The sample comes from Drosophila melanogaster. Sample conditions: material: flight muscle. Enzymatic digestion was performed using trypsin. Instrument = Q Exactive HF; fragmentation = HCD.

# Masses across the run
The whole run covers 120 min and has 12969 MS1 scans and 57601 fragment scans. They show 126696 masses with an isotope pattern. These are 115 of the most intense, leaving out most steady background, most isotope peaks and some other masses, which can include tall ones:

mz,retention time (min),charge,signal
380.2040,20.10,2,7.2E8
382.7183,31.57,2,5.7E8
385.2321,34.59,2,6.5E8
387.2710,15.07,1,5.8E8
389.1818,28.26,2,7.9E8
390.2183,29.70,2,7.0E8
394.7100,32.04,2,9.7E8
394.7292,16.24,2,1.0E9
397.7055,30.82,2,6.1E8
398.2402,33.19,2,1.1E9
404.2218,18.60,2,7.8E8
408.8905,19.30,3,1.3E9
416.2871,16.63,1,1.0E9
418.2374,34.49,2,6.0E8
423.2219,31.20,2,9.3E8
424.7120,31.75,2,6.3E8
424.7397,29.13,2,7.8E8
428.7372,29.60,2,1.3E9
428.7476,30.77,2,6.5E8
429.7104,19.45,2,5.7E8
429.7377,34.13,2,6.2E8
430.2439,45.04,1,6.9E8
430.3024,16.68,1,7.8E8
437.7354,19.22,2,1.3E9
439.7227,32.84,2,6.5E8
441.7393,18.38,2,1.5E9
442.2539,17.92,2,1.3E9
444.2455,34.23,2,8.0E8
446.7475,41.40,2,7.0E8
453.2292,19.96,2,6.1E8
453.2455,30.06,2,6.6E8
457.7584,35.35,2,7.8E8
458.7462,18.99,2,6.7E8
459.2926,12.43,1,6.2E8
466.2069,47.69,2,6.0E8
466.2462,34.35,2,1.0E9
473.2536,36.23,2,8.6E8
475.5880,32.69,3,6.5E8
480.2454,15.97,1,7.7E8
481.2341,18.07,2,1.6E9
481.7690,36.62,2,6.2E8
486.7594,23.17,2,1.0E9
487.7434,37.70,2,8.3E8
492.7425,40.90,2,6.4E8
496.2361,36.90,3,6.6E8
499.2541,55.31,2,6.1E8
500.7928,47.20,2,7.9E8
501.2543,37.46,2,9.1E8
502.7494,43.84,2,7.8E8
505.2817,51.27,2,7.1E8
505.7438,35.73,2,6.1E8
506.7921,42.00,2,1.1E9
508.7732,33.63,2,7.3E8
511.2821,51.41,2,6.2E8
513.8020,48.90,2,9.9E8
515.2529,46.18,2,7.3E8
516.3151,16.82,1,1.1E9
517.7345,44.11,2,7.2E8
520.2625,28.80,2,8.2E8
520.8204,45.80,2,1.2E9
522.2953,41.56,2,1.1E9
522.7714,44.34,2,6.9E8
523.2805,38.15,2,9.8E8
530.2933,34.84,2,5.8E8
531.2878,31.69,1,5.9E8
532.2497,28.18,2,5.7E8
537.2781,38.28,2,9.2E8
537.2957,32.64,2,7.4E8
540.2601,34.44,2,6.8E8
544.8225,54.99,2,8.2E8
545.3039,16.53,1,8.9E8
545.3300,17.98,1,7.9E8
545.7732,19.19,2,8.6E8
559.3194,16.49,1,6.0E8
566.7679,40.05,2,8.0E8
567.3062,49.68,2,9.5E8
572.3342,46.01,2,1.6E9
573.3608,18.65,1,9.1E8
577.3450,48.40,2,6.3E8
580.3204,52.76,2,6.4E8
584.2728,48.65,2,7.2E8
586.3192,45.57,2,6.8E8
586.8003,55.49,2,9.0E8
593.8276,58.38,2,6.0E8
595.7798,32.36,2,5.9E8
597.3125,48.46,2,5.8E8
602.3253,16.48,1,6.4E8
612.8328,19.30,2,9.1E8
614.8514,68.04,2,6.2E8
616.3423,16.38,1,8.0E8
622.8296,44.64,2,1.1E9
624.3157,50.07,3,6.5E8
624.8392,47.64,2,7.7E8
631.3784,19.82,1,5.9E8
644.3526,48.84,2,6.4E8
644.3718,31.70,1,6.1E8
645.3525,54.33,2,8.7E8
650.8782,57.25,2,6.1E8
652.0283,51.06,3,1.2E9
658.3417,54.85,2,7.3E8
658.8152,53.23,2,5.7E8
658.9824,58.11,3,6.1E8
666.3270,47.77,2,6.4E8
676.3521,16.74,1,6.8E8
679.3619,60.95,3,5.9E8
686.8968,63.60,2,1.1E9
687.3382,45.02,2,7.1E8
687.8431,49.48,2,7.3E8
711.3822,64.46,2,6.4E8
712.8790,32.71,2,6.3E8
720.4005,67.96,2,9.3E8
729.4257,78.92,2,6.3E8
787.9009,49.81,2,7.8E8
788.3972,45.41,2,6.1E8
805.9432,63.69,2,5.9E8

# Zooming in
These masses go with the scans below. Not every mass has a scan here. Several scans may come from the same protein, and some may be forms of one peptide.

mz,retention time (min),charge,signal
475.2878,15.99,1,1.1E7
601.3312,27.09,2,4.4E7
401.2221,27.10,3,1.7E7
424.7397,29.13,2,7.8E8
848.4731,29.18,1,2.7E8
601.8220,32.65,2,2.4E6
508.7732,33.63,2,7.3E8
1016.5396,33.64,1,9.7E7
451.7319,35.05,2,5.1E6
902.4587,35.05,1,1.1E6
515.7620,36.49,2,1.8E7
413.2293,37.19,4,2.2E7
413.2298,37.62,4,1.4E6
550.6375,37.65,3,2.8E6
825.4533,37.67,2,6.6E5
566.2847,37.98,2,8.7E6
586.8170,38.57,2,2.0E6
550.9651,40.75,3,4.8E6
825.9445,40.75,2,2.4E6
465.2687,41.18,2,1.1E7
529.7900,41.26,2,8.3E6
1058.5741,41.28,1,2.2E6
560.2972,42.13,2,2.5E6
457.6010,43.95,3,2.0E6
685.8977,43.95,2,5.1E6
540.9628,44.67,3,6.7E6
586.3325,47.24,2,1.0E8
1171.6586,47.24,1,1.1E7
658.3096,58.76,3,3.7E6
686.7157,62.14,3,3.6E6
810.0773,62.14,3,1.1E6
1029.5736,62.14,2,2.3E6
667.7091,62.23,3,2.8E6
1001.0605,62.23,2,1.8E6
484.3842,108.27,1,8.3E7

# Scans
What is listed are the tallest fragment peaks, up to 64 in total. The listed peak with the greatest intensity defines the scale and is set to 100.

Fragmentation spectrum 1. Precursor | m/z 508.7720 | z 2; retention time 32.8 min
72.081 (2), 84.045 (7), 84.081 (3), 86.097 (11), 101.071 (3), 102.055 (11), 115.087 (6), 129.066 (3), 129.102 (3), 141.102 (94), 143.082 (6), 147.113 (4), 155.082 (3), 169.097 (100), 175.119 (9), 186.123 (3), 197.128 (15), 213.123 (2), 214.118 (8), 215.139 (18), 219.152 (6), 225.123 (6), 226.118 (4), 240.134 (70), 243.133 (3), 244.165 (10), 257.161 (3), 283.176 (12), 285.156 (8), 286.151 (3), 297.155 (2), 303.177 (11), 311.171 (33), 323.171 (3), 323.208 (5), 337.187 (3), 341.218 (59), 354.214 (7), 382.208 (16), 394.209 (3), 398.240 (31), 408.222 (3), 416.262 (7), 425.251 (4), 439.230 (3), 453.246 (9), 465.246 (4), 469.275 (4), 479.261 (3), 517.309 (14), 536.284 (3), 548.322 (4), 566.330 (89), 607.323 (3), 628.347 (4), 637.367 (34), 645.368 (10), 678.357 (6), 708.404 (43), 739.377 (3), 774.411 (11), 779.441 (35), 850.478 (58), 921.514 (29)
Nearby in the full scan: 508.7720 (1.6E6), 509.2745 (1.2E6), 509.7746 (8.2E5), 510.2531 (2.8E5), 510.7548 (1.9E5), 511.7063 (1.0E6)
Annotated peaks: y1 +R at 175.12; y2 +Q at 303.18; y3 +I at 416.26; y4 +T at 517.31; y5 +Q at 645.37; y6 +E at 774.41; b2 +EL at 243.13; y2-NH3 at 286.15; y5-NH3 at 628.35; b2-H2O at 225.12; a1 at 102.06; a2 at 215.14; imm(E-H2O) at 84.05; imm(L/I) at 86.10; imm(Q) at 101.07
Ranking:
1. ELEQTIQR (good)
Source protein: Myosin heavy chain, muscle (Mhc, P05661)

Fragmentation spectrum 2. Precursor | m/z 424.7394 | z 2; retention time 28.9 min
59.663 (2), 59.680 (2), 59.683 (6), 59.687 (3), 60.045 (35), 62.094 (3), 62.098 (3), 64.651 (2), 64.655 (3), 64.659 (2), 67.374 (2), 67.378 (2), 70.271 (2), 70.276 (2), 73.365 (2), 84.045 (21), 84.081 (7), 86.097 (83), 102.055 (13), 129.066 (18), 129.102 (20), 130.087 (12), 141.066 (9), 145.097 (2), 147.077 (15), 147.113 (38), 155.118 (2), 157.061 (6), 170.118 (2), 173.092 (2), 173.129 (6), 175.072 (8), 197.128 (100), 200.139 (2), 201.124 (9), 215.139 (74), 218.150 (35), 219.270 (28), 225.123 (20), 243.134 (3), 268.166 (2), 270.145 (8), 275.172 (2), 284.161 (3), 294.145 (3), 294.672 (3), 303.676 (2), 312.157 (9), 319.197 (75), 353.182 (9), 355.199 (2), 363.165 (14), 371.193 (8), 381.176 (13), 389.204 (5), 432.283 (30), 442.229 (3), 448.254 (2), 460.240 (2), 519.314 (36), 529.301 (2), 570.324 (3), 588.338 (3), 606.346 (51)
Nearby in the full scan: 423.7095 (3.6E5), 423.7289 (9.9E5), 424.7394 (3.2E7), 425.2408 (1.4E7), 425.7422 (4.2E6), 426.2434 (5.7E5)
Annotated peaks: y1 +K at 147.11; y2 +A at 218.15; y3 +T at 319.20; y4 +I at 432.28; y5 +S at 519.31; y6 +S at 606.35; y6(2+) at 303.68; b2 +EL at 243.13; y1-H2O at 129.10; y1-NH3 at 130.09; y2-H2O at 200.14; y2-NH3 at 201.12; y6-H2O at 588.34; y6-H2O(2+) at 294.67; b2-H2O at 225.12; b3-H2O at 312.16; a1 at 102.06; a2 at 215.14; int TA-CO at 145.10; int SS-CO at 147.08; int SS-H2O at 157.06; int TA at 173.09; int SS at 175.07; int SSIT at 389.20; imm(S) at 60.05; imm(E-H2O) at 84.05; imm(K-NH3) at 84.08; imm(L/I) at 86.10
Ranking:
1. ELSSITAK (firm)
Source protein: Myosin heavy chain, muscle (Mhc, P05661)

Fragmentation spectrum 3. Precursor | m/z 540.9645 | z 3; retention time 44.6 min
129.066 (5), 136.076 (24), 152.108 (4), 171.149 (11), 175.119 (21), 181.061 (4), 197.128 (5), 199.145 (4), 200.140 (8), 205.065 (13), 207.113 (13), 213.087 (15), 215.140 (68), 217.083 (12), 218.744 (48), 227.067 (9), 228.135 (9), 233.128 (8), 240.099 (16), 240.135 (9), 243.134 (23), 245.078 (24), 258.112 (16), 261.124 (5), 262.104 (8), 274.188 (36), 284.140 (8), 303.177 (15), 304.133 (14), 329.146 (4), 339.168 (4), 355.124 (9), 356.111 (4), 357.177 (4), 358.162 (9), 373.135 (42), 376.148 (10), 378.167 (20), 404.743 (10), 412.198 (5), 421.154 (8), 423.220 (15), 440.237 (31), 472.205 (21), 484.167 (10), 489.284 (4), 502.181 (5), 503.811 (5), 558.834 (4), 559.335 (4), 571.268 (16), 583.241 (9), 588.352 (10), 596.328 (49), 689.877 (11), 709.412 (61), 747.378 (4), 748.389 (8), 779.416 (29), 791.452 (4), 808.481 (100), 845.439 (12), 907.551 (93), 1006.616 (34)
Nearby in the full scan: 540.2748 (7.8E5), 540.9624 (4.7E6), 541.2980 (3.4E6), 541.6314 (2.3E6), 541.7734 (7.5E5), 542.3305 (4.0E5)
Annotated peaks: y1 +R at 175.12; y2 +Q at 303.18; y3 +H at 440.24; y4 +K[Formyl] at 596.33; y5 +L at 709.41; y6 +V at 808.48; y6(2+) at 404.74; y7 +V at 907.55; y8 +V at 1006.62; y8(2+) at 503.81; y11(2+) +DEQ at 689.88; b2 +LE at 243.13; b3 +D at 358.16; y6-NH3 at 791.45; a2 at 215.14; int VV-CO at 171.15; int VV at 199.15; int QV-CO at 200.14; int ED-CO at 217.08; int ED-H2O at 227.07; int QV at 228.14; int ED at 245.08; int EQV-H2O at 339.17; int DEQ-H2O at 355.12; int EQV at 357.18; int DEQ at 373.14; int DEQV at 472.21; int EDEQ at 502.18
Ranking:
1. LEDEQVVVLK[Formyl]HQR (good)
Source protein: Myosin heavy chain, muscle (Mhc, P05661)

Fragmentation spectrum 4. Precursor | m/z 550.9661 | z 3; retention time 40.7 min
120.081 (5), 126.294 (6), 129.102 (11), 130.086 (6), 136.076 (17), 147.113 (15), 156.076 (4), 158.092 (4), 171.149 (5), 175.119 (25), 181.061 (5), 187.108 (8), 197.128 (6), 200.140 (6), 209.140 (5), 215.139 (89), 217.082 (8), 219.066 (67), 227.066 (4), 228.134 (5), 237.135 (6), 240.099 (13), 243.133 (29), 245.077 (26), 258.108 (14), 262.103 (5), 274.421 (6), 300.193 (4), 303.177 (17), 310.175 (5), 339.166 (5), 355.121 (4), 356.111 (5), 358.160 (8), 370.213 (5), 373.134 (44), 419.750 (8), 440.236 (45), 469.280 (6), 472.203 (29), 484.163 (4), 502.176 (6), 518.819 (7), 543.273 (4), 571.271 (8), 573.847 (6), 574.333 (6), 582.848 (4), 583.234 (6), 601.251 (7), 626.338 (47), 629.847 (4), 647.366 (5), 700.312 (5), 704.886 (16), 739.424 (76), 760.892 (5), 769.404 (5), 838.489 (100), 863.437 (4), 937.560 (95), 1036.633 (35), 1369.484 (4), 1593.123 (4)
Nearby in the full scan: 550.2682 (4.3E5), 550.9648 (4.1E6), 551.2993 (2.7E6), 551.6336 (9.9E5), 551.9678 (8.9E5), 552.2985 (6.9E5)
Against scan 3, this peptide measures about 30.00 Da heavier. Shared peaks include that scan's b2, b3, y1, y2 and y3. Shifted by that mass, divided by the ion's charge: that scan's y4 to 626.34, y5 to 739.42, y6 to 838.49, y6(2+) to 419.75, y7 to 937.56.
Annotated peaks: y1 +R at 175.12; y2 +Q at 303.18; y3 +H at 440.24; y4 +K[Carboxymethyl] at 626.34; y5 +L at 739.42; y5(2+) at 370.21; y6 +V at 838.49; y6(2+) at 419.75; y7 +V at 937.56; y7(2+) at 469.28; y8 +V at 1036.63; y8(2+) at 518.82; y9(2+) +Q at 582.85; y10(2+) +E at 647.37; y11(2+) +D at 704.89; y12(2+) +E at 769.40; b2 +LE at 243.13; b3 +D at 358.16; y1-NH3 at 158.09; y9-NH3(2+) at 574.33; y12-NH3(2+) at 760.89; a2 at 215.14; int QV-CO at 200.14; int ED-CO at 217.08; int ED-H2O at 227.07; int QV at 228.13; int EQ-H2O at 240.10; int ED at 245.08; int EQ at 258.11; int LK[Carboxymethyl] at 300.19; int DEQ at 373.13; int DEQV at 472.20; int EDEQ at 502.18
Ranking:
1. LEDEQVVVLK[Carboxymethyl]HQR (fair)
Source protein: Myosin heavy chain, muscle (Mhc, P05661), if the peptide is right

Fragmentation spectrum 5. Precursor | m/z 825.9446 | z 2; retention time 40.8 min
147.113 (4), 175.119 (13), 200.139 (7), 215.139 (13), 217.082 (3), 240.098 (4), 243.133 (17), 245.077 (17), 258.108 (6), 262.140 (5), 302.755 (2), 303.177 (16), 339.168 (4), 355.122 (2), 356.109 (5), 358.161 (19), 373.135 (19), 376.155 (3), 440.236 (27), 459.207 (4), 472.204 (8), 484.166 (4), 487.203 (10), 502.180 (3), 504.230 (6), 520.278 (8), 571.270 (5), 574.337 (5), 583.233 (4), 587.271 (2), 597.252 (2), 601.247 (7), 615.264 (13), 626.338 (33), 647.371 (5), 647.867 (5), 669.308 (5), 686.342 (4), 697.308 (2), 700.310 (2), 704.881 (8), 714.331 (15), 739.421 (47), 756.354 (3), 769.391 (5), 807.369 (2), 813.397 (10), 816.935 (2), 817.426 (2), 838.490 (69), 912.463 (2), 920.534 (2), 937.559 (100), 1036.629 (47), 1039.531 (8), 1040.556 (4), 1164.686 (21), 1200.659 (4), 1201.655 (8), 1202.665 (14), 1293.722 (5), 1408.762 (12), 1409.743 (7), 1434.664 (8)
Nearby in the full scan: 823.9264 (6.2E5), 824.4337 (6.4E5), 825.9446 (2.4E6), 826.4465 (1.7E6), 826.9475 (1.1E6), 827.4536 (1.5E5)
Relative to scan 3, the neutral mass is about 30.00 Da heavier. Recurring here: that scan's b2, b3, y1, y2 and y3. Shifted by that mass: that scan's y4 to 626.34, y5 to 739.42, y6 to 838.49, y7 to 937.56, y8 to 1036.63.
Annotated peaks: y1 +R at 175.12; y2 +Q at 303.18; y3 +H at 440.24; y4 +K[Carboxymethyl] at 626.34; y5 +L at 739.42; y6 +V at 838.49; y7 +V at 937.56; y8 +V at 1036.63; y9 +Q at 1164.69; y10 +E at 1293.72; y10(2+) at 647.37; y11 +D at 1408.76; y11(2+) at 704.88; b2 +LE at 243.13; b3 +D at 358.16; b4 +E at 487.20; b5 +Q at 615.26; b6 +V at 714.33; b7 +V at 813.40; b8 +V at 912.46; y7-NH3 at 920.53; y9-NH3(2+) at 574.34; b5-H2O at 597.25; b6-NH3 at 697.31; a2 at 215.14; a4 at 459.21; a5 at 587.27; parent-H2O(2+) at 816.94; parent-NH3(2+) at 817.43; int ED-CO at 217.08; int EQ-H2O at 240.10; int ED at 245.08; int EQ at 258.11; int DEQ-H2O at 355.12; int DEQ at 373.14; int DEQV at 472.20; int EDEQ at 502.18; y10(2+) M+1 at 647.87
Ranking:
1. LEDEQVVVLK[Carboxymethyl]HQR (fair)
Source protein: Myosin heavy chain, muscle (Mhc, P05661), if the peptide is right

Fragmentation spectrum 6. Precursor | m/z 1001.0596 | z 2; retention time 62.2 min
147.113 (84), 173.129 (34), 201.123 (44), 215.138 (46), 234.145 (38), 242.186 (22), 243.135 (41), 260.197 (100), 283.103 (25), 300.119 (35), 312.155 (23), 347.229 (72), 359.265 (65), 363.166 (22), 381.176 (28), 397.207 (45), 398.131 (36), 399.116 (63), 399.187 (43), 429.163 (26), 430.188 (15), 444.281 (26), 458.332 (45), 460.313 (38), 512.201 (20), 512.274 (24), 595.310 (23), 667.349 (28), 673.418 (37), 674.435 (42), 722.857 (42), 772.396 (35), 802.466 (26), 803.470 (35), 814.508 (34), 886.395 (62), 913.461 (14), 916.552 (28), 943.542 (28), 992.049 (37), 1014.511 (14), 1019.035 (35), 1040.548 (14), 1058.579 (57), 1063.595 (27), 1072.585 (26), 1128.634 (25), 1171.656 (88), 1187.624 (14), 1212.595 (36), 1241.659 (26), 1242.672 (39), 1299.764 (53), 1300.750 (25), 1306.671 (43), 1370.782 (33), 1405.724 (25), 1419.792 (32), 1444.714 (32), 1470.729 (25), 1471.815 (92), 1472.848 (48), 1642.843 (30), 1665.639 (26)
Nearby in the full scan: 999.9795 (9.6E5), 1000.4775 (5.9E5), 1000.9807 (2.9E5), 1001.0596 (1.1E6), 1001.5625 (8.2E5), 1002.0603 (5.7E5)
Against scan 2, the neutral mass is about 1152.64 Da heavier. Recurring here: that scan's b2 and y1. Shifted by that mass: scan 2's y2 to 1370.78 (y12 here), y3 to 1471.82 (y13 here).
Annotated peaks: y1 +K at 147.11; y2 +L at 260.20; y3 +V at 359.27; y4 +V at 458.33; y7 +EQV at 814.51; y9 +ED at 1058.58; y10 +L at 1171.66; y11 +K at 1299.76; y12 +A at 1370.78; y13 +T at 1471.82; b2 +EL at 243.14; b9 at 943.54; b10 +E at 1072.59; b11 +D at 1187.62; b13 +EQ at 1444.71; b13(2+) at 722.86; b14(2+) +V at 772.40; b15 +V at 1642.84; y2-H2O at 242.19; y9-H2O at 1040.55; b3-H2O at 312.16; b4-H2O at 399.19; b5-H2O at 512.27; a2 at 215.14; parent-H2O(2+) at 992.05; int LS-CO at 173.13; int LS at 201.12
Ranking:
1. ELSSITAKLEDEQVVVLK (firm)
Source protein: Myosin heavy chain, muscle (Mhc, P05661)

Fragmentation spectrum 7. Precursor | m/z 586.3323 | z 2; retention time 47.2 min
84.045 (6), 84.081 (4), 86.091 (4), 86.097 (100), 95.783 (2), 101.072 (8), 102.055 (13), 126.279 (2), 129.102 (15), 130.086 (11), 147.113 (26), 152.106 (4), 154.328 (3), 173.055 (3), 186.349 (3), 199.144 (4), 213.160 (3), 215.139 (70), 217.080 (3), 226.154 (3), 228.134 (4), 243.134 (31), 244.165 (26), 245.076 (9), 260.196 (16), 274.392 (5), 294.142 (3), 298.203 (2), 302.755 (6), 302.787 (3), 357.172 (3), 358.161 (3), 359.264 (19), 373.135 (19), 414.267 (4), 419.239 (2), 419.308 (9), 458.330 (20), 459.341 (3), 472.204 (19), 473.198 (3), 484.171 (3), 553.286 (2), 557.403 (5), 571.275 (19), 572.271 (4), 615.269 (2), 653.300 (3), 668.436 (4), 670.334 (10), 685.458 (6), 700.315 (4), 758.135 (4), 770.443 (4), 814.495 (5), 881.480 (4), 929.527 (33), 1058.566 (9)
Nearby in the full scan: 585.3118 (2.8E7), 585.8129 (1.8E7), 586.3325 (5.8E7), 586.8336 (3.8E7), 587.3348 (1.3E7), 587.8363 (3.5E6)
Relative to scan 6, this peptide measures about 829.45 Da lighter. Shared peaks include that scan's y1, y2, y3, y4, y7 and y9. Moved by the same mass: that scan's b10 to 243.13 (b2 here), b11 to 358.16 (b3 here), b13 to 615.27 (b5 here).
Annotated peaks: y1 +K at 147.11; y2 +L at 260.20; y3 +V at 359.26; y4 +V at 458.33; y5 +V at 557.40; y6 +Q at 685.46; y7 +E at 814.50; y8 +D at 929.53; y9 +E at 1058.57; b2 +LE at 243.13; b3 +D at 358.16; b5 +EQ at 615.27; y1-H2O at 129.10; y1-NH3 at 130.09; y6-NH3 at 668.44; a2 at 215.14; int VV at 199.14; int VL at 213.16; int ED-CO at 217.08; int QV at 228.13; int ED at 245.08; int DEQ at 373.14; int DEQV at 472.20; imm(E-H2O) at 84.05; imm(K-NH3) at 84.08; imm(L/I) at 86.10; imm(Q) at 101.07; imm(E) at 102.06
Ranking:
1. LEDEQVVVLK (firm)
Source protein: Myosin heavy chain, muscle (Mhc, P05661)

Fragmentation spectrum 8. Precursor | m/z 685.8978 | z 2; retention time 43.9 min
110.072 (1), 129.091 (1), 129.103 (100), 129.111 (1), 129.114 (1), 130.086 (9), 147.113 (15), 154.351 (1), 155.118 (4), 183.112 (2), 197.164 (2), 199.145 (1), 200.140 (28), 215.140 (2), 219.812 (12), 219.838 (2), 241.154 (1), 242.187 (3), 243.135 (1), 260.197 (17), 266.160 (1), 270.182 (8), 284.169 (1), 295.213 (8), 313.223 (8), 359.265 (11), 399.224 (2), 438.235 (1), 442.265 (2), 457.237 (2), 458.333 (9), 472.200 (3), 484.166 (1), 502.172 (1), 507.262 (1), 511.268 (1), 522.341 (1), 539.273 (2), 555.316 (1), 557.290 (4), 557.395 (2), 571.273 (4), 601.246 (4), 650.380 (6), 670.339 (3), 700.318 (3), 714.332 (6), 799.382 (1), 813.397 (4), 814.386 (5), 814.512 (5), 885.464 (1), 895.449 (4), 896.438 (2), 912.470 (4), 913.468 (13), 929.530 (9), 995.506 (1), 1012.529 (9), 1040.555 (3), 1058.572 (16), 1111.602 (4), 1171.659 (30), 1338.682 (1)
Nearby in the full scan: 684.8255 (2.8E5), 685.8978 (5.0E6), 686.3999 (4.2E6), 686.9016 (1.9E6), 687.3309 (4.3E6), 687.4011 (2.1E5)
Against scan 7, this peptide measures about 199.13 Da heavier. The peaks in common include scan 7's y1, y2, y3, y4, y7, y8 and y9. Shifted by that mass: that scan's b2 to 442.27 (b4 here), b3 to 557.29 (b5 here), b5 to 814.39 (b7 here).
Annotated peaks: y1 +K at 147.11; y2 +L at 260.20; y3 +V at 359.27; y4 +V at 458.33; y7 +EQV at 814.51; y8 +D at 929.53; y9 +E at 1058.57; y10 +L at 1171.66; y11(2+) +K at 650.38; b2 +AK at 200.14; b3 +L at 313.22; b4 +E at 442.27; b5 +D at 557.29; b7 +EQ at 814.39; b8 +V at 913.47; b8(2+) at 457.24; b9 +V at 1012.53; b10 +V at 1111.60; y1-H2O at 129.10; y1-NH3 at 130.09; y2-H2O at 242.19; y9-H2O at 1040.56; b2-NH3 at 183.11; b3-H2O at 295.21; b8-H2O at 895.45; b8-NH3 at 896.44; b9-NH3 at 995.51; a8 at 885.46; int VV at 199.15; int LE-CO at 215.14; int LE at 243.14; int DEQV at 472.20
Ranking:
1. AKLEDEQVVVLK (firm)
Source protein: Myosin heavy chain, muscle (Mhc, P05661)

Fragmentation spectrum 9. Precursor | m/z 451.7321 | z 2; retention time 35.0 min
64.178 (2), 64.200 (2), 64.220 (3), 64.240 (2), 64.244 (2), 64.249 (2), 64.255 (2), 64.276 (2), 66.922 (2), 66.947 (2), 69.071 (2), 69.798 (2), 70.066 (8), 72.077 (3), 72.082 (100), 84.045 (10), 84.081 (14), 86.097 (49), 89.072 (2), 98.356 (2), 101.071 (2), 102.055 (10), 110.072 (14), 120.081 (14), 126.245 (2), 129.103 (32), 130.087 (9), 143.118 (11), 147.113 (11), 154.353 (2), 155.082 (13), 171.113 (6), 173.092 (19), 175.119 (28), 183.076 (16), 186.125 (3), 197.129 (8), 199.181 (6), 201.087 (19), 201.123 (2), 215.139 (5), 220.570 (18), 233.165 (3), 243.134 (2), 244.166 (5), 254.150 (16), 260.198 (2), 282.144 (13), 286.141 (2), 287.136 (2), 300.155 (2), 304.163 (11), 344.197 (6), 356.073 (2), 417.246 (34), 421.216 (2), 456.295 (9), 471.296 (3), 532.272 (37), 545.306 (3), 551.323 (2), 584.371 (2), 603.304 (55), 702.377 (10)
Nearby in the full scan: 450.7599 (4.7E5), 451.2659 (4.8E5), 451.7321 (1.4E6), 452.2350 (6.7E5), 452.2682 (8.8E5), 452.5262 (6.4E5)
Annotated peaks: y1 +R at 175.12; y2 +E at 304.16; y3 +L at 417.25; y4 +D at 532.27; y5 +A at 603.30; y6 +V at 702.38; b2 +EA at 201.09; b3 +V at 300.16; y2-NH3 at 287.14; b2-H2O at 183.08; b3-H2O at 282.14; a1 at 102.06; a2 at 173.09; int AV-CO at 143.12; int AV at 171.11; int LE-CO at 215.14; int LE at 243.13; int VAD at 286.14; imm(V) at 72.08; imm(E-H2O) at 84.05; imm(L/I) at 86.10
Ranking:
1. EAVADLER (firm)
Source protein: Myosin heavy chain, muscle (Mhc, P05661)

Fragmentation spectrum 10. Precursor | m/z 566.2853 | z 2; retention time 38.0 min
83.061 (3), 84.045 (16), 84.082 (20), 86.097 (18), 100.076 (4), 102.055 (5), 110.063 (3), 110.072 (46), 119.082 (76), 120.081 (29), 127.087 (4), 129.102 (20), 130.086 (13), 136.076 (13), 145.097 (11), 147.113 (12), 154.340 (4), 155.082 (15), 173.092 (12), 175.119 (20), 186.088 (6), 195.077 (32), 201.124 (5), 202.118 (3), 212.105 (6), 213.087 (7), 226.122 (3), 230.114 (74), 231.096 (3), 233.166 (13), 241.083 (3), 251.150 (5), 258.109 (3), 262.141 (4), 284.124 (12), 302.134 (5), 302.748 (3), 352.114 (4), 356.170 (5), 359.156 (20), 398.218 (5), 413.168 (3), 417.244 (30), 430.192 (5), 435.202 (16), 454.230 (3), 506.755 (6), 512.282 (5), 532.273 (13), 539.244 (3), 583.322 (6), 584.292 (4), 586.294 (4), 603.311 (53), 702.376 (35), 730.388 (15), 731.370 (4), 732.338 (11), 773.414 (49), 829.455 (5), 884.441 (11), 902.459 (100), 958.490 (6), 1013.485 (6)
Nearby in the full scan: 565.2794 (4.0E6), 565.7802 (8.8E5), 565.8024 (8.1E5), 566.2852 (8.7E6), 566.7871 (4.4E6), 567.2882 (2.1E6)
Compared with scan 9, this peptide measures about 229.11 Da heavier. Shared peaks include scan 9's y1, y3, y4, y5 and y6. Shifted by that mass: that scan's b2 to 430.19 (b4 here).
Annotated peaks: y1 +R at 175.12; y3 +LE at 417.24; y4 +D at 532.27; y5 +A at 603.31; y6 +V at 702.38; y7 +A at 773.41; y8 +E at 902.46; b2 +TQ at 230.11; b3 +E at 359.16; b4 +A at 430.19; y8-H2O at 884.44; y9-NH3 at 1013.49; y9-H2O(2+) at 506.76; b2-H2O at 212.11; b2-NH3 at 213.09; b4-NH3 at 413.17; a2 at 202.12; int QE at 258.11; imm(E-H2O) at 84.05; imm(L/I) at 86.10; imm(E) at 102.06
Ranking:
1. TQEAVADLER (firm)
Source protein: Myosin heavy chain, muscle (Mhc, P05661)

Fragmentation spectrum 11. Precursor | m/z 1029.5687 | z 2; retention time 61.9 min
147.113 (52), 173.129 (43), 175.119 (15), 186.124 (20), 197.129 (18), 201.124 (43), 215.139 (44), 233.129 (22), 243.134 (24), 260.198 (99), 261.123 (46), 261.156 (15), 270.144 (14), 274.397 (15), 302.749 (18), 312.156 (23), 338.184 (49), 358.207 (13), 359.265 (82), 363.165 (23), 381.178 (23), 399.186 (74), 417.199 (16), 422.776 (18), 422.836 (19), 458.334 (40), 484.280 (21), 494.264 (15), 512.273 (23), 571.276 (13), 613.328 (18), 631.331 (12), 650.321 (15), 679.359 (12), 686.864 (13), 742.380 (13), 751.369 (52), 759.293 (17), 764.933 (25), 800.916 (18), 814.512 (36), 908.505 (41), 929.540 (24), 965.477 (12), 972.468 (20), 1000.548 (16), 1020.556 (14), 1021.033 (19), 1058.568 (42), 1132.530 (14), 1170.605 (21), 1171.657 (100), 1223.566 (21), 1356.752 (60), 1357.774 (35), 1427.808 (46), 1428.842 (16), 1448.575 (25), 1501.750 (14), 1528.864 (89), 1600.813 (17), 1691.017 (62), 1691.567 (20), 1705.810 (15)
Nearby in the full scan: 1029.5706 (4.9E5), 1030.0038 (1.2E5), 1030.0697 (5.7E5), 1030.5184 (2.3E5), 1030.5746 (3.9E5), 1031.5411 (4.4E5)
Against scan 6, this peptide measures about 57.02 Da heavier. The peaks in common include scan 6's b2, y1, y2, y3, y4, y7, y9 and y10. Shifted by that mass, divided by the ion's charge: that scan's b9 to 1000.55, b13 to 1501.75, b13(2+) to 751.37, b14(2+) to 800.92, y12 to 1427.81.
Annotated peaks: y1 +K at 147.11; y2 +L at 260.20; y3 +V at 359.27; y4 +V at 458.33; y7 +EQV at 814.51; y8 +D at 929.54; y9 +E at 1058.57; y10 +L at 1171.66; y11 +K[Carbamidomethyl] at 1356.75; y12 +A at 1427.81; y13 +T at 1528.86; y13(2+) at 764.93; y16(2+) +SSI at 908.51; b2 +EL at 243.13; b4 +SS at 417.20; b6 +IT at 631.33; b9 +AK[Carbamidomethyl]L at 1000.55; b13 at 1501.75; b13(2+) at 751.37; b14 +V at 1600.81; b14(2+) at 800.92; b3-H2O at 312.16; b4-H2O at 399.19; b5-H2O at 512.27; b6-H2O at 613.33; b13-H2O(2+) at 742.38; a2 at 215.14; parent-H2O(2+) at 1020.56; int LS-CO at 173.13; int LS at 201.12; int TAK[Carbamidomethyl] at 358.21
Ranking:
1. ELSSITAK[Carbamidomethyl]LEDEQVVVLK (good)
Source protein: Myosin heavy chain, muscle (Mhc, P05661)

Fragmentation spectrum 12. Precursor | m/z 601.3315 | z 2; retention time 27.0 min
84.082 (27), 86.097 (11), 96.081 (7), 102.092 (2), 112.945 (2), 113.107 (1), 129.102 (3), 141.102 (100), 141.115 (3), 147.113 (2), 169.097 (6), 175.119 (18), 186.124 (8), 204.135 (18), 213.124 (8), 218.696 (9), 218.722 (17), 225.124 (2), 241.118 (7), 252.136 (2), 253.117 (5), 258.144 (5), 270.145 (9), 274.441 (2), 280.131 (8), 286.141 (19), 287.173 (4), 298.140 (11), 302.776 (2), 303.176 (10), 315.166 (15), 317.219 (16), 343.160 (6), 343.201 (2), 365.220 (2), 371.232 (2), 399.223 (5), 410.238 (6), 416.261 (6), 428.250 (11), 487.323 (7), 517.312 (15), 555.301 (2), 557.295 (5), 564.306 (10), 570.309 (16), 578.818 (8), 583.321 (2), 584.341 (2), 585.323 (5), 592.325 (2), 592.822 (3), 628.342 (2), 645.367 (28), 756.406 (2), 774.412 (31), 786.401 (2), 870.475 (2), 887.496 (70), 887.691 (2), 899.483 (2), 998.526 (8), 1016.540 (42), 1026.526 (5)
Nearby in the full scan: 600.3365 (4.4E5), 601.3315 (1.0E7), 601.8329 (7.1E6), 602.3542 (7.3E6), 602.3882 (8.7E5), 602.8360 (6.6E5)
Compared with scan 1, the neutral mass is about 185.12 Da heavier. The peaks in common include scan 1's y1, y2, y3, y4, y5 and y6. Moved by the same mass: scan 1's b2 to 428.25 (b3 here).
Annotated peaks: y1 +R at 175.12; y2 +Q at 303.18; y3 +I at 416.26; y4 +T at 517.31; y5 +Q at 645.37; y6 +E at 774.41; y7 +L at 887.50; y8 +E at 1016.54; b2 +K[Carbamidomethyl]E at 315.17; b3 +L at 428.25; b4 +E at 557.30; b6 +QT at 786.40; b7 +I at 899.48; y5-NH3 at 628.34; y6-H2O at 756.41; y7-NH3 at 870.48; y8-H2O at 998.53; b2-NH3 at 298.14; b3-H2O at 410.24; b4-H2O(2+) at 270.15; a2 at 287.17; parent-H2O(2+) at 592.33; parent-NH3(2+) at 592.82; imm(L/I) at 86.10
Ranking:
1. K[Carbamidomethyl]ELEQTIQR (fair)
2. [Carbamidomethyl]-KELEQTIQR (speculative)
These differ only in where the modification sits.
Source protein: Myosin heavy chain, muscle (Mhc, P05661)

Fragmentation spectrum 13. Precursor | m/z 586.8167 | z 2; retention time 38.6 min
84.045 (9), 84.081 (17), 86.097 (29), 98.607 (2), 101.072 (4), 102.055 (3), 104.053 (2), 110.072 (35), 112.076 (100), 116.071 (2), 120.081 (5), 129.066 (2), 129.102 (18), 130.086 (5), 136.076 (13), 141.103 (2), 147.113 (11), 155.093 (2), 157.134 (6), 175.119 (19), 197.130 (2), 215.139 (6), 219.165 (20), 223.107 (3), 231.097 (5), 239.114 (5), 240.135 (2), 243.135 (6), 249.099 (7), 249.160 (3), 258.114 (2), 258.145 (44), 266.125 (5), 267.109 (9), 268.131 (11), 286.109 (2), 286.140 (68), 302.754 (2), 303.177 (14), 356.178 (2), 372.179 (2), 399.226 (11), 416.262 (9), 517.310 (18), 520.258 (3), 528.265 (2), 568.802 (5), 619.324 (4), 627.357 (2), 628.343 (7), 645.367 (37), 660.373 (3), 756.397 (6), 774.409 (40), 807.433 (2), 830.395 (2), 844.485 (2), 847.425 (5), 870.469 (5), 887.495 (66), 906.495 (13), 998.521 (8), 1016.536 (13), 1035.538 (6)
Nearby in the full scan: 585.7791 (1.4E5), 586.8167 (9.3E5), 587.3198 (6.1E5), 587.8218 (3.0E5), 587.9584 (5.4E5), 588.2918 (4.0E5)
Relative to scan 1, the neutral mass is about 156.09 Da heavier. The peaks in common include scan 1's y1, y2, y3, y4, y5 and y6. Shifted by that mass: that scan's b2 to 399.23 (b3 here).
Annotated peaks: y1 +R at 175.12; y2 +Q at 303.18; y3 +I at 416.26; y4 +T at 517.31; y5 +Q at 645.37; y6 +E at 774.41; y7 +L at 887.50; y8 +E at 1016.54; b2 +K[Formyl]E at 286.14; b3 +L at 399.23; b4 +E at 528.27; b8 at 998.52; y5-H2O at 627.36; y5-NH3 at 628.34; y6-H2O at 756.40; b2-H2O at 268.13; a1 at 129.10; a2 at 258.15; int TI-H2O at 197.13; int TI at 215.14; int EL at 243.14; int ELE at 372.18; imm(E-H2O) at 84.05; imm(L/I) at 86.10; imm(Q) at 101.07; imm(E) at 102.06
Ranking:
1. K[Formyl]ELEQTIQR (good)
Source protein: Myosin heavy chain, muscle (Mhc, P05661)

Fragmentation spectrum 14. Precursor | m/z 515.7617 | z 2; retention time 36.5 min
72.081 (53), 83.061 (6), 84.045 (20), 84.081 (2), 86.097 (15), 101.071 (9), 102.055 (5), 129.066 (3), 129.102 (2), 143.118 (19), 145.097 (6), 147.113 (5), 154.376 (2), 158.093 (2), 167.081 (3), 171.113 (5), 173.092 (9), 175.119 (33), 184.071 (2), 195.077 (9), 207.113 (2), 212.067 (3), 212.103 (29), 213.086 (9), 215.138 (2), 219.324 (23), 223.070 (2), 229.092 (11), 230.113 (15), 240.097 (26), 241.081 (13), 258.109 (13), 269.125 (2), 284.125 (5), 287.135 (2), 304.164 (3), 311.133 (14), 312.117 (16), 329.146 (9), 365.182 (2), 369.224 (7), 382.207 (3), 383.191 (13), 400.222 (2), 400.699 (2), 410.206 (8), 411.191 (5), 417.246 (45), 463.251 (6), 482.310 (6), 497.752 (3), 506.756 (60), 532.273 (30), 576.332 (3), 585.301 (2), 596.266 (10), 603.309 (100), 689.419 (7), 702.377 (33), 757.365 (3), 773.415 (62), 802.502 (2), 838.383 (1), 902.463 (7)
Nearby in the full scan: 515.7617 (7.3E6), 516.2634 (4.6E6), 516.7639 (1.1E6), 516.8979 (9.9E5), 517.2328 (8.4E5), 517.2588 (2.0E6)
Relative to scan 10, the neutral mass is about 101.05 Da lighter. The peaks in common include scan 10's y1, y3, y4, y5, y6, y7 and y8. Moved by the same mass: scan 10's b3 to 258.11 (b2 here), b4 to 329.15 (b3 here).
Annotated peaks: y1 +R at 175.12; y2 +E at 304.16; y3 +L at 417.25; y4 +D at 532.27; y5 +A at 603.31; y6 +V at 702.38; y7 +A at 773.42; y8 +E at 902.46; b2 +QE at 258.11; b3 +A at 329.15; y1-NH3 at 158.09; y2-NH3 at 287.14; y3-NH3 at 400.22; y5-H2O at 585.30; b2-H2O at 240.10; b2-NH3 at 241.08; b3-H2O at 311.13; b3-NH3 at 312.12; b4-H2O at 410.21; b4-NH3 at 411.19; b6-H2O at 596.27; a1 at 101.07; a2 at 230.11; parent-H2O(2+) at 506.76; int AV-CO at 143.12; int AV at 171.11; imm(V) at 72.08; imm(E-H2O) at 84.05; imm(L/I) at 86.10; imm(E) at 102.06
Ranking:
1. QEAVADLER (firm)
Source protein: Myosin heavy chain, muscle (Mhc, P05661)

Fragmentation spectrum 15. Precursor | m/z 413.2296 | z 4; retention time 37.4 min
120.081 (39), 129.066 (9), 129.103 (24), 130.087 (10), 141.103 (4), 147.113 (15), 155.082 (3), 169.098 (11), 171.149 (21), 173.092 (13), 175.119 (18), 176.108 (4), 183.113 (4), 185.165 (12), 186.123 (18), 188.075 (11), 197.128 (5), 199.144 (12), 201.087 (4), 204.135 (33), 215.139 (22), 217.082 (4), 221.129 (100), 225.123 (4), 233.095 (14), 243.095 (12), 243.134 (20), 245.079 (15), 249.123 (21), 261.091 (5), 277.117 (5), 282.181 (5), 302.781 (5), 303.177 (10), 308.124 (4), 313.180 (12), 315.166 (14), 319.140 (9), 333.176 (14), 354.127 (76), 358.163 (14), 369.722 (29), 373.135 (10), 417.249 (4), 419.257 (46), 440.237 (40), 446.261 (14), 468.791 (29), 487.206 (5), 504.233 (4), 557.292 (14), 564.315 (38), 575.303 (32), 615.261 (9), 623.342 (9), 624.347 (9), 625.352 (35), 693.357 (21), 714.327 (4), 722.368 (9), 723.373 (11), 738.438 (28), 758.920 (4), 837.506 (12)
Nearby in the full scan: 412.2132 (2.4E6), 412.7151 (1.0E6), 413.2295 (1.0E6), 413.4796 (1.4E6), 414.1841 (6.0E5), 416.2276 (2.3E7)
Against scan 3, this peptide measures about 29.02 Da heavier. Shared peaks include scan 3's b2, b3, y1, y2 and y3. Moved by the same mass, divided by the ion's charge: that scan's y4 to 625.35, y5 to 738.44, y6 to 837.51, y6(2+) to 419.26.
Annotated peaks: y1 +R at 175.12; y2 +Q at 303.18; y3 +H at 440.24; y4 +K[Carbamidomethyl] at 625.35; y4(2+) at 313.18; y5 +L at 738.44; y5(2+) at 369.72; y6 +V at 837.51; y6(2+) at 419.26; y7(2+) +V at 468.79; b2 +LE at 243.13; b3 +D at 358.16; b4 +E at 487.21; b5 +Q at 615.26; b6 +V at 714.33; b2-H2O at 225.12; a2 at 215.14; int DEQ at 373.14
Ranking:
1. LEDEQVVVLK[Carbamidomethyl]HQR (fair)
Source protein: Myosin heavy chain, muscle (Mhc, P05661), if the peptide is right

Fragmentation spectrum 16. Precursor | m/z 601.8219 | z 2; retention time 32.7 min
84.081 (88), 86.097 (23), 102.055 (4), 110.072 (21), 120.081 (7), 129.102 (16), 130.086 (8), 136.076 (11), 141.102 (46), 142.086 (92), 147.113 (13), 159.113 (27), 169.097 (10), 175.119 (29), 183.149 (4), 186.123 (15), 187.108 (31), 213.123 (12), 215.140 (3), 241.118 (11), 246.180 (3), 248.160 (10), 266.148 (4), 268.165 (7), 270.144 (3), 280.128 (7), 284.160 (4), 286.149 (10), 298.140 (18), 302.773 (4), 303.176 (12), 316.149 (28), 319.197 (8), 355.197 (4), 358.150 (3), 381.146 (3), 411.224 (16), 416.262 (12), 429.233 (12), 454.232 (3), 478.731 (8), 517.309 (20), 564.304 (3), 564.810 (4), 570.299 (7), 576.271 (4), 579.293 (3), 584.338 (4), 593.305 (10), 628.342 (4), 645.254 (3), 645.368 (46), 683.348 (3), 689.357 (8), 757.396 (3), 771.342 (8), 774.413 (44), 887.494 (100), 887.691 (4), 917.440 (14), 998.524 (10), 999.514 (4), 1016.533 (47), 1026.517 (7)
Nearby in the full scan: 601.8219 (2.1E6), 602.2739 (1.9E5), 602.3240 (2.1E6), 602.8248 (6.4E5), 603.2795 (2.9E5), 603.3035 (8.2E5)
Relative to scan 13, the neutral mass is about 30.01 Da heavier. The peaks in common include scan 13's y1, y2, y3, y4, y5, y6, y7 and y8. Moved by the same mass: scan 13's b2 to 316.15, b3 to 429.23.
Annotated peaks: y1 +R at 175.12; y2 +Q at 303.18; y3 +I at 416.26; y4 +T at 517.31; y5 +Q at 645.37; y6 +E at 774.41; y7 +L at 887.49; y8 +E at 1016.53; b2 +K[Carboxymethyl]E at 316.15; b3 +L at 429.23; y2-NH3 at 286.15; y5-NH3 at 628.34; y8-H2O at 998.52; y8-NH3 at 999.51; b2-H2O at 298.14; b3-H2O at 411.22; a1 at 159.11; parent-NH3(2+) at 593.31; int TI at 215.14; imm(L/I) at 86.10; imm(E) at 102.06
Ranking:
1. K[Carboxymethyl]ELEQTIQR (fair)
Source protein: Myosin heavy chain, muscle (Mhc, P05661), if the peptide is right

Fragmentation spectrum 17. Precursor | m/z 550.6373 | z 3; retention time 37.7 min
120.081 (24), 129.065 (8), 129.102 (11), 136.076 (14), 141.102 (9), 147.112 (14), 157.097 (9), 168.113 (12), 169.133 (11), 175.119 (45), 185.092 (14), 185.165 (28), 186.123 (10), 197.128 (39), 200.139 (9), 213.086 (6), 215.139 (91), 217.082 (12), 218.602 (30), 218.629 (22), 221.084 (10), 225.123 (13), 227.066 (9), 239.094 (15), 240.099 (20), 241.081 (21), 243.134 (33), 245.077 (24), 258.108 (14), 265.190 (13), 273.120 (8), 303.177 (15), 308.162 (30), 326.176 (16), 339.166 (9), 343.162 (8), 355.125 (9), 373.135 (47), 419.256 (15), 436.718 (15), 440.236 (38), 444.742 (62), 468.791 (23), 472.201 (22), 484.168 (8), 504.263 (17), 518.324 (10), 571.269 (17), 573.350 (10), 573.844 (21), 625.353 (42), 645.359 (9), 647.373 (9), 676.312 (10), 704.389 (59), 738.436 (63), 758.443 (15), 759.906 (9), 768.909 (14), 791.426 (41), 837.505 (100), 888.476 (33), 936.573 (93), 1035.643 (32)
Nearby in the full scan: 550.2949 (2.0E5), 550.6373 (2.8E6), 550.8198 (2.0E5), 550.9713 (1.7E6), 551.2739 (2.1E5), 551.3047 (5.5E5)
Against scan 3, this peptide measures about 29.02 Da heavier. The peaks in common include scan 3's b2, y1, y2 and y3. Moved by the same mass, divided by the ion's charge: scan 3's y4 to 625.35, y5 to 738.44, y6 to 837.51, y6(2+) to 419.26, y7 to 936.57.
Annotated peaks: y1 +R at 175.12; y2 +Q at 303.18; y3 +H at 440.24; y4 +K[Carbamidomethyl] at 625.35; y5 +L at 738.44; y6 +V at 837.51; y6(2+) at 419.26; y7 +V at 936.57; y7(2+) at 468.79; y8 +V at 1035.64; y8(2+) at 518.32; y11(2+) +DEQ at 704.39; y12(2+) +E at 768.91; b2 +LE at 243.13; y9-NH3(2+) at 573.84; y12-H2O(2+) at 759.91; b2-H2O at 225.12; a2 at 215.14; int ED-CO at 217.08; int ED-H2O at 227.07; int EQ-H2O at 240.10; int ED at 245.08; int EQ at 258.11; int DEQ-H2O at 355.13; int DEQ at 373.14; int DEQV at 472.20
Ranking:
1. LEDEQVVVLK[Carbamidomethyl]HQR (good)
Source protein: Myosin heavy chain, muscle (Mhc, P05661)

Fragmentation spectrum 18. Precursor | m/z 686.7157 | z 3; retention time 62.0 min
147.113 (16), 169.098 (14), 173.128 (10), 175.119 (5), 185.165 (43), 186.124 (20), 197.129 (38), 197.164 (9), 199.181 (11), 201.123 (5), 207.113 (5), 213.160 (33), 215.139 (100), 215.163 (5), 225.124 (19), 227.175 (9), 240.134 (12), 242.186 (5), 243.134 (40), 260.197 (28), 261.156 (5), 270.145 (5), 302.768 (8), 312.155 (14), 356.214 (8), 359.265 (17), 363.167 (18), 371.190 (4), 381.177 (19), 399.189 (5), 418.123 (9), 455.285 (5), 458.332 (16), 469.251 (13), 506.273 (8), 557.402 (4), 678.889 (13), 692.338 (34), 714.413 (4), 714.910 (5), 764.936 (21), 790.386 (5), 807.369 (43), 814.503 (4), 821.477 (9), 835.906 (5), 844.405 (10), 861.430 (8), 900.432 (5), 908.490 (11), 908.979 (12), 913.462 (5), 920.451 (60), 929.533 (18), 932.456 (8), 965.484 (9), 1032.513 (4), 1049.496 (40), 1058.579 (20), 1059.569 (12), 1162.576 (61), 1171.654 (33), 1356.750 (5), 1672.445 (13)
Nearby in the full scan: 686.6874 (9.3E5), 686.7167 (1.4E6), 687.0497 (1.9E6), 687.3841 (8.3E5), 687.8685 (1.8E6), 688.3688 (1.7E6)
The same neutral mass as scan 11, at another charge and at about the same time. Shared peaks include that scan's y2, y3, y4, y7, y8, y9, y10 and y13(2+).
Annotated peaks: y1 +K at 147.11; y2 +L at 260.20; y3 +V at 359.27; y4 +V at 458.33; y5 +V at 557.40; y7 +EQ at 814.50; y8 +D at 929.53; y9 +E at 1058.58; y10 +L at 1171.65; y11(2+) +K[Carbamidomethyl] at 678.89; y12(2+) +A at 714.41; y13(2+) +T at 764.94; y14(2+) +I at 821.48; b2 +EL at 243.13; y2-H2O at 242.19; b2-H2O at 225.12; b3-H2O at 312.16; b4-H2O at 399.19; a2 at 215.14; y12(2+) M+1 at 714.91
Ranking:
1. ELSSITAK[Carbamidomethyl]LEDEQVVVLK (good)
Source protein: Myosin heavy chain, muscle (Mhc, P05661)

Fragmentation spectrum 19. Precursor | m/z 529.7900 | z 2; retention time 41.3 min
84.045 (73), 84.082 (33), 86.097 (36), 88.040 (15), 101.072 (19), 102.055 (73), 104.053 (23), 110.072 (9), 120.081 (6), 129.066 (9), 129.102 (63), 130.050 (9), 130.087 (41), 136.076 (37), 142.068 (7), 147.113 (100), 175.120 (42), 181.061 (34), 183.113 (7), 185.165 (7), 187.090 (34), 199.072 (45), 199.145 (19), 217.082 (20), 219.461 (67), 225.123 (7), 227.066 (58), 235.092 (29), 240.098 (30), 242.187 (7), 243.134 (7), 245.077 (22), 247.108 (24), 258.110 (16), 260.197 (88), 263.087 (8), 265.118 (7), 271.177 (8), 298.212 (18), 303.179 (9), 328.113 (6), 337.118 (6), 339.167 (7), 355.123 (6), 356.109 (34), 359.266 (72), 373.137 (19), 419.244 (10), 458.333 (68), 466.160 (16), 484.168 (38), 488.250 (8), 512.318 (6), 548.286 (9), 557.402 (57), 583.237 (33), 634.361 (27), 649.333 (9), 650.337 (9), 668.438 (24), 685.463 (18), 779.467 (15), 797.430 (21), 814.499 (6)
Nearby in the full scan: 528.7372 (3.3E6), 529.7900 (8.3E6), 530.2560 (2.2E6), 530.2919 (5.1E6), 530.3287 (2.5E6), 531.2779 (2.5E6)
Relative to scan 7, this peptide measures about 113.08 Da lighter. Shared peaks include that scan's y1, y2, y3, y4, y5, y6 and y7. Shifted by that mass: scan 7's b3 to 245.08 (b2 here).
Annotated peaks: y1 +K at 147.11; y2 +L at 260.20; y3 +V at 359.27; y4 +V at 458.33; y5 +V at 557.40; y6 +Q at 685.46; y7 +E at 814.50; b2 +ED at 245.08; y1-H2O at 129.10; y1-NH3 at 130.09; y2-H2O at 242.19; y6-NH3 at 668.44; b2-H2O at 227.07; b3-H2O at 356.11; b4-H2O at 484.17; b5-H2O at 583.24; a1 at 102.06; a2 at 217.08; int VV at 199.15; int EQ-H2O at 240.10; int EQ at 258.11; int VVV at 298.21; int DEQ-H2O at 355.12; int DEQ at 373.14; imm(E-H2O) at 84.05; imm(K-NH3) at 84.08; imm(L/I) at 86.10; imm(D) at 88.04; imm(Q) at 101.07
Ranking:
1. EDEQVVVLK (firm)
Source protein: Myosin heavy chain, muscle (Mhc, P05661)

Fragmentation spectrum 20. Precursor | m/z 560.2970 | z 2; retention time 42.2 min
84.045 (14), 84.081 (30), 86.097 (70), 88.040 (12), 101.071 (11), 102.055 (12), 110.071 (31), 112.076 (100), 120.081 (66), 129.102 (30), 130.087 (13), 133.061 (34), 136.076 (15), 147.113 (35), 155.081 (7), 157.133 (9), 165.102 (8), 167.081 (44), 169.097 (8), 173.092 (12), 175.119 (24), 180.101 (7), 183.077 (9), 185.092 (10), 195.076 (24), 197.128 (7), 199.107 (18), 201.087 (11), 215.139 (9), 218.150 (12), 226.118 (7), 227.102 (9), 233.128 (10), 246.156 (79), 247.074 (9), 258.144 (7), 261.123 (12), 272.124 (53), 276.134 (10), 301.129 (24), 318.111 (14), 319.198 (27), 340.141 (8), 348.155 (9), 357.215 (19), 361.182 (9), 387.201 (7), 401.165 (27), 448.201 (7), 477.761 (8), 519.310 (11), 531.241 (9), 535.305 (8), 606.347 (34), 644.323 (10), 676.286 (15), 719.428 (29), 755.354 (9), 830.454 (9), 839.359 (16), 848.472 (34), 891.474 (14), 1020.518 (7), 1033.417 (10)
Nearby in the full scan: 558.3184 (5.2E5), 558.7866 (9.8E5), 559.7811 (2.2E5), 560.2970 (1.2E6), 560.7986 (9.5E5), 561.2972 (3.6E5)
Against scan 2, the neutral mass is about 271.12 Da heavier. Shared peaks include that scan's y1, y2, y3, y5 and y6.
Annotated peaks: y1 +K at 147.11; y2 +A at 218.15; y3 +T at 319.20; y5 +SI at 519.31; y6 +S at 606.35; y7 +L at 719.43; y8 +E at 848.47; b2 +DK[Formyl] at 272.12; b3 +E at 401.17; y1-H2O at 129.10; y1-NH3 at 130.09; y8-H2O at 830.45; a1 at 88.04; imm(E-H2O) at 84.05; imm(K-NH3) at 84.08; imm(L/I) at 86.10; imm(E) at 102.06
Ranking:
1. DK[Formyl]ELSSITAK (fair)
2. [Formyl]-DKELSSITAK (speculative)
These differ only in where the modification sits.
Source protein: Myosin heavy chain, muscle (Mhc, P05661)

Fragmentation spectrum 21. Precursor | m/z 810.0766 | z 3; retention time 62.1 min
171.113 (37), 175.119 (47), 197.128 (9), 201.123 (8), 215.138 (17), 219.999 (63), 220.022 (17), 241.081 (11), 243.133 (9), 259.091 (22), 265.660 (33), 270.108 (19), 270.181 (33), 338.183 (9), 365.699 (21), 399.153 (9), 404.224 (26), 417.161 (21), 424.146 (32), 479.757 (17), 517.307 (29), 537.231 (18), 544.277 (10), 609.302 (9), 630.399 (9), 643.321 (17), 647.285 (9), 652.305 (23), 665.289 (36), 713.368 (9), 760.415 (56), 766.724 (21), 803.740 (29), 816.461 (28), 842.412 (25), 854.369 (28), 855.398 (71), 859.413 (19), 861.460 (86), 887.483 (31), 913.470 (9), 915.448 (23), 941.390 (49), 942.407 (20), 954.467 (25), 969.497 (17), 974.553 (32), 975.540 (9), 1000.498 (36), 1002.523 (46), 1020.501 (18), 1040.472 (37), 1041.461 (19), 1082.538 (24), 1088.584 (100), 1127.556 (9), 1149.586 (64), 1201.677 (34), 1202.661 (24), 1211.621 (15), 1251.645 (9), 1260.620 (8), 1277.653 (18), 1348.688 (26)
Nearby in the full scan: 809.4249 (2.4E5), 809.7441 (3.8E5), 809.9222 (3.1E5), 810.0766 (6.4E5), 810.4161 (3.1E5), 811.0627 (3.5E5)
Annotated peaks: y1 +R at 175.12; y4(2+) +RQA at 265.66; y6(2+) +AE at 365.70; y8(2+) +VE at 479.76; y9(2+) +E at 544.28; y15(2+) at 915.45; y19(2+) at 1149.59; y19(3+) at 766.72; b2 +EL at 243.13; b8 at 969.50; b10 +LE at 1211.62; y6-NH3 at 713.37; y7-NH3 at 842.41; y17-NH3(2+) at 1020.50; b18-H2O(2+) at 1082.54; a2 at 215.14; parent-H2O(3+) at 803.74
Ranking:
1. ELQARIEELEEEVEAERQAR with an M+1 precursor (firm)
Source protein: Myosin heavy chain, muscle (Mhc, P05661)

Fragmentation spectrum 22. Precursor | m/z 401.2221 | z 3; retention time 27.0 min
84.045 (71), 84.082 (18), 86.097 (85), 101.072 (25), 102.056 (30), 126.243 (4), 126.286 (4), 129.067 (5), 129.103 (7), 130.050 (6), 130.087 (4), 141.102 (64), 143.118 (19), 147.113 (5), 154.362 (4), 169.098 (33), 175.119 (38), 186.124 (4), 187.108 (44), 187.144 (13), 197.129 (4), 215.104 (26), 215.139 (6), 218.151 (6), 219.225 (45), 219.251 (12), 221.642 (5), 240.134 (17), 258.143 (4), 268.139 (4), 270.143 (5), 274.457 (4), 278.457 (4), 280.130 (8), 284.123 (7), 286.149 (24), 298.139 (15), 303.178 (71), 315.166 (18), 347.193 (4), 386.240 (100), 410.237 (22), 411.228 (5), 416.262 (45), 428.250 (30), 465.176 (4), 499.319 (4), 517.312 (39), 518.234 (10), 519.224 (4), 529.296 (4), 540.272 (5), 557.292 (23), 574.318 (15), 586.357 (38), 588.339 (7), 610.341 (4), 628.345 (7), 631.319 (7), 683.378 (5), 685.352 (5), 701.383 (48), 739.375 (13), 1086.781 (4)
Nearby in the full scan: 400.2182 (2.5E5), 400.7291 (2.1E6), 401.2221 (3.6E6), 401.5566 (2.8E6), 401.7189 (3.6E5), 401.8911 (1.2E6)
Against scan 13, the neutral mass is about 29.03 Da heavier. The peaks in common include that scan's y1, y2, y3 and y4. Shifted by that mass: scan 13's b2 to 315.17, b3 to 428.25, b4 to 557.29.
Annotated peaks: y1 +R at 175.12; y2 +Q at 303.18; y3 +I at 416.26; y4 +T at 517.31; b2 +K[Carbamidomethyl]E at 315.17; b3 +L at 428.25; b4 +E at 557.29; b5 +Q at 685.35; y2-NH3 at 286.15; y5-NH3 at 628.35; b2-NH3 at 298.14; b3-H2O at 410.24; b3-NH3 at 411.23; b4-NH3 at 540.27; b4-H2O(2+) at 270.14; a4 at 529.30; imm(E-H2O) at 84.05; imm(L/I) at 86.10; imm(Q) at 101.07; imm(E) at 102.06
Ranking:
1. K[Carbamidomethyl]ELEQTIQR (tentative)
2. [Carbamidomethyl]-KELEQTIQR (speculative)
These differ only in where the modification sits.
Source protein: Myosin heavy chain, muscle (Mhc, P05661)

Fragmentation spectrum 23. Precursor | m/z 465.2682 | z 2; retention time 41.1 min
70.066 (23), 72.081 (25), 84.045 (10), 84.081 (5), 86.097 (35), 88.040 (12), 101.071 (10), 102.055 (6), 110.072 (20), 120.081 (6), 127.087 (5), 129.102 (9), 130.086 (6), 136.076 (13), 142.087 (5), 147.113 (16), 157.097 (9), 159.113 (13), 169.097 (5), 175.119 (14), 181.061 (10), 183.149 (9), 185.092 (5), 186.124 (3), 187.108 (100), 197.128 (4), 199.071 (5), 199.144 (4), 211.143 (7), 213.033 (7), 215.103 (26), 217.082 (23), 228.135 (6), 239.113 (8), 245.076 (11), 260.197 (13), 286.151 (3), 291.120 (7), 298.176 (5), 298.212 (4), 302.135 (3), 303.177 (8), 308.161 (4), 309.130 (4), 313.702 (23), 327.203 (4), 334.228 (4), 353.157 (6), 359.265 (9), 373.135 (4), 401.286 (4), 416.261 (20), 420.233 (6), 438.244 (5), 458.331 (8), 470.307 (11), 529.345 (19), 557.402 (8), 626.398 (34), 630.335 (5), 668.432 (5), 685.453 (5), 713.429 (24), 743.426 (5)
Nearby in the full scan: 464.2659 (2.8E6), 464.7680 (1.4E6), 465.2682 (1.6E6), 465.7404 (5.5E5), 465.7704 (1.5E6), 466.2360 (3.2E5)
Against scan 19, this peptide measures about 129.04 Da lighter. The peaks in common include scan 19's y1, y2, y3, y4 and y5.
Annotated peaks: y1 +K at 147.11; y2 +L at 260.20; y3 +V at 359.27; y4 +V at 458.33; y5 +V at 557.40; b2 +DE at 245.08; b3 +Q at 373.14; y1-H2O at 129.10; y1-NH3 at 130.09; y6-NH3 at 668.43; a1 at 88.04; a2 at 217.08; int VVV at 298.21; int QVV at 327.20; imm(V) at 72.08; imm(E-H2O) at 84.05; imm(K-NH3) at 84.08; imm(L/I) at 86.10; imm(Q) at 101.07; imm(E) at 102.06
Ranking:
1. DEQVVVLK (good)
Source protein: Myosin heavy chain, muscle (Mhc, P05661)

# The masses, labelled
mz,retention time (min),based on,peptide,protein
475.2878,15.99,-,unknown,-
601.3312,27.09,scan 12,K[Carbamidomethyl]ELEQTIQR (site uncertain),Mhc
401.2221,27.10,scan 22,K[Carbamidomethyl]ELEQTIQR (site uncertain),Mhc
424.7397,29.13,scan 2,ELSSITAK,Mhc
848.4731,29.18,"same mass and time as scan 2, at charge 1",ELSSITAK,Mhc
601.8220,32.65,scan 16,K[Carboxymethyl]ELEQTIQR (uncertain),"Mhc, if the peptide is right"
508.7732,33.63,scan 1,ELEQTIQR,Mhc
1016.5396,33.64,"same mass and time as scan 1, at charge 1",ELEQTIQR,Mhc
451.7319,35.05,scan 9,EAVADLER,Mhc
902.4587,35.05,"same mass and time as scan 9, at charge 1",EAVADLER,Mhc
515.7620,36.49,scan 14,QEAVADLER,Mhc
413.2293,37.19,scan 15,LEDEQVVVLK[Carbamidomethyl]HQR (uncertain),"Mhc, if the peptide is right"
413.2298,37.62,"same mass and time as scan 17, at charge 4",LEDEQVVVLK[Carbamidomethyl]HQR,Mhc
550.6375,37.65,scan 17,LEDEQVVVLK[Carbamidomethyl]HQR,Mhc
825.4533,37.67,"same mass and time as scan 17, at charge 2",LEDEQVVVLK[Carbamidomethyl]HQR,Mhc
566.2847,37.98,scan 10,TQEAVADLER,Mhc
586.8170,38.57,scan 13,K[Formyl]ELEQTIQR,Mhc
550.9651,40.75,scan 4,LEDEQVVVLK[Carboxymethyl]HQR (uncertain),"Mhc, if the peptide is right"
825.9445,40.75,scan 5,LEDEQVVVLK[Carboxymethyl]HQR (uncertain),"Mhc, if the peptide is right"
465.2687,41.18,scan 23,DEQVVVLK,Mhc
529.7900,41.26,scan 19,EDEQVVVLK,Mhc
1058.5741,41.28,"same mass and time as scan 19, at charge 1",EDEQVVVLK,Mhc
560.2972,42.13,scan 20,DK[Formyl]ELSSITAK (site uncertain),Mhc
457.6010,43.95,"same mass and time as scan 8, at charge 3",AKLEDEQVVVLK,Mhc
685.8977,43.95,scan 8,AKLEDEQVVVLK,Mhc
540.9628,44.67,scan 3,LEDEQVVVLK[Formyl]HQR,Mhc
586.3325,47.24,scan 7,LEDEQVVVLK,Mhc
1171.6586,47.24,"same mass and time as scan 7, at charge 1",LEDEQVVVLK,Mhc
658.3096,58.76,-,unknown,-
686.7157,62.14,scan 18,ELSSITAK[Carbamidomethyl]LEDEQVVVLK,Mhc
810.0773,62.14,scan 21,ELQARIEELEEEVEAERQAR with an M+1 precursor,Mhc
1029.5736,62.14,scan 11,ELSSITAK[Carbamidomethyl]LEDEQVVVLK,Mhc
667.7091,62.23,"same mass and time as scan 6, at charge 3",ELSSITAKLEDEQVVVLK,Mhc
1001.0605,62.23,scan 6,ELSSITAKLEDEQVVVLK,Mhc
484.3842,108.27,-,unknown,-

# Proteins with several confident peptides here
- Scans 1, 2, 3, 6, 7, 8, 9, 10, 11, 12, 13, 14, 17, 18, 19, 20, 21, 22 and 23: 14 peptides of Myosin heavy chain, muscle (Mhc, P05661). These scans cover residues 1061-1070, 1073-1081, 1083-1105 and 1109-1128 of its 1962 residues. Scans 4, 5, 15 and 16 may belong here too.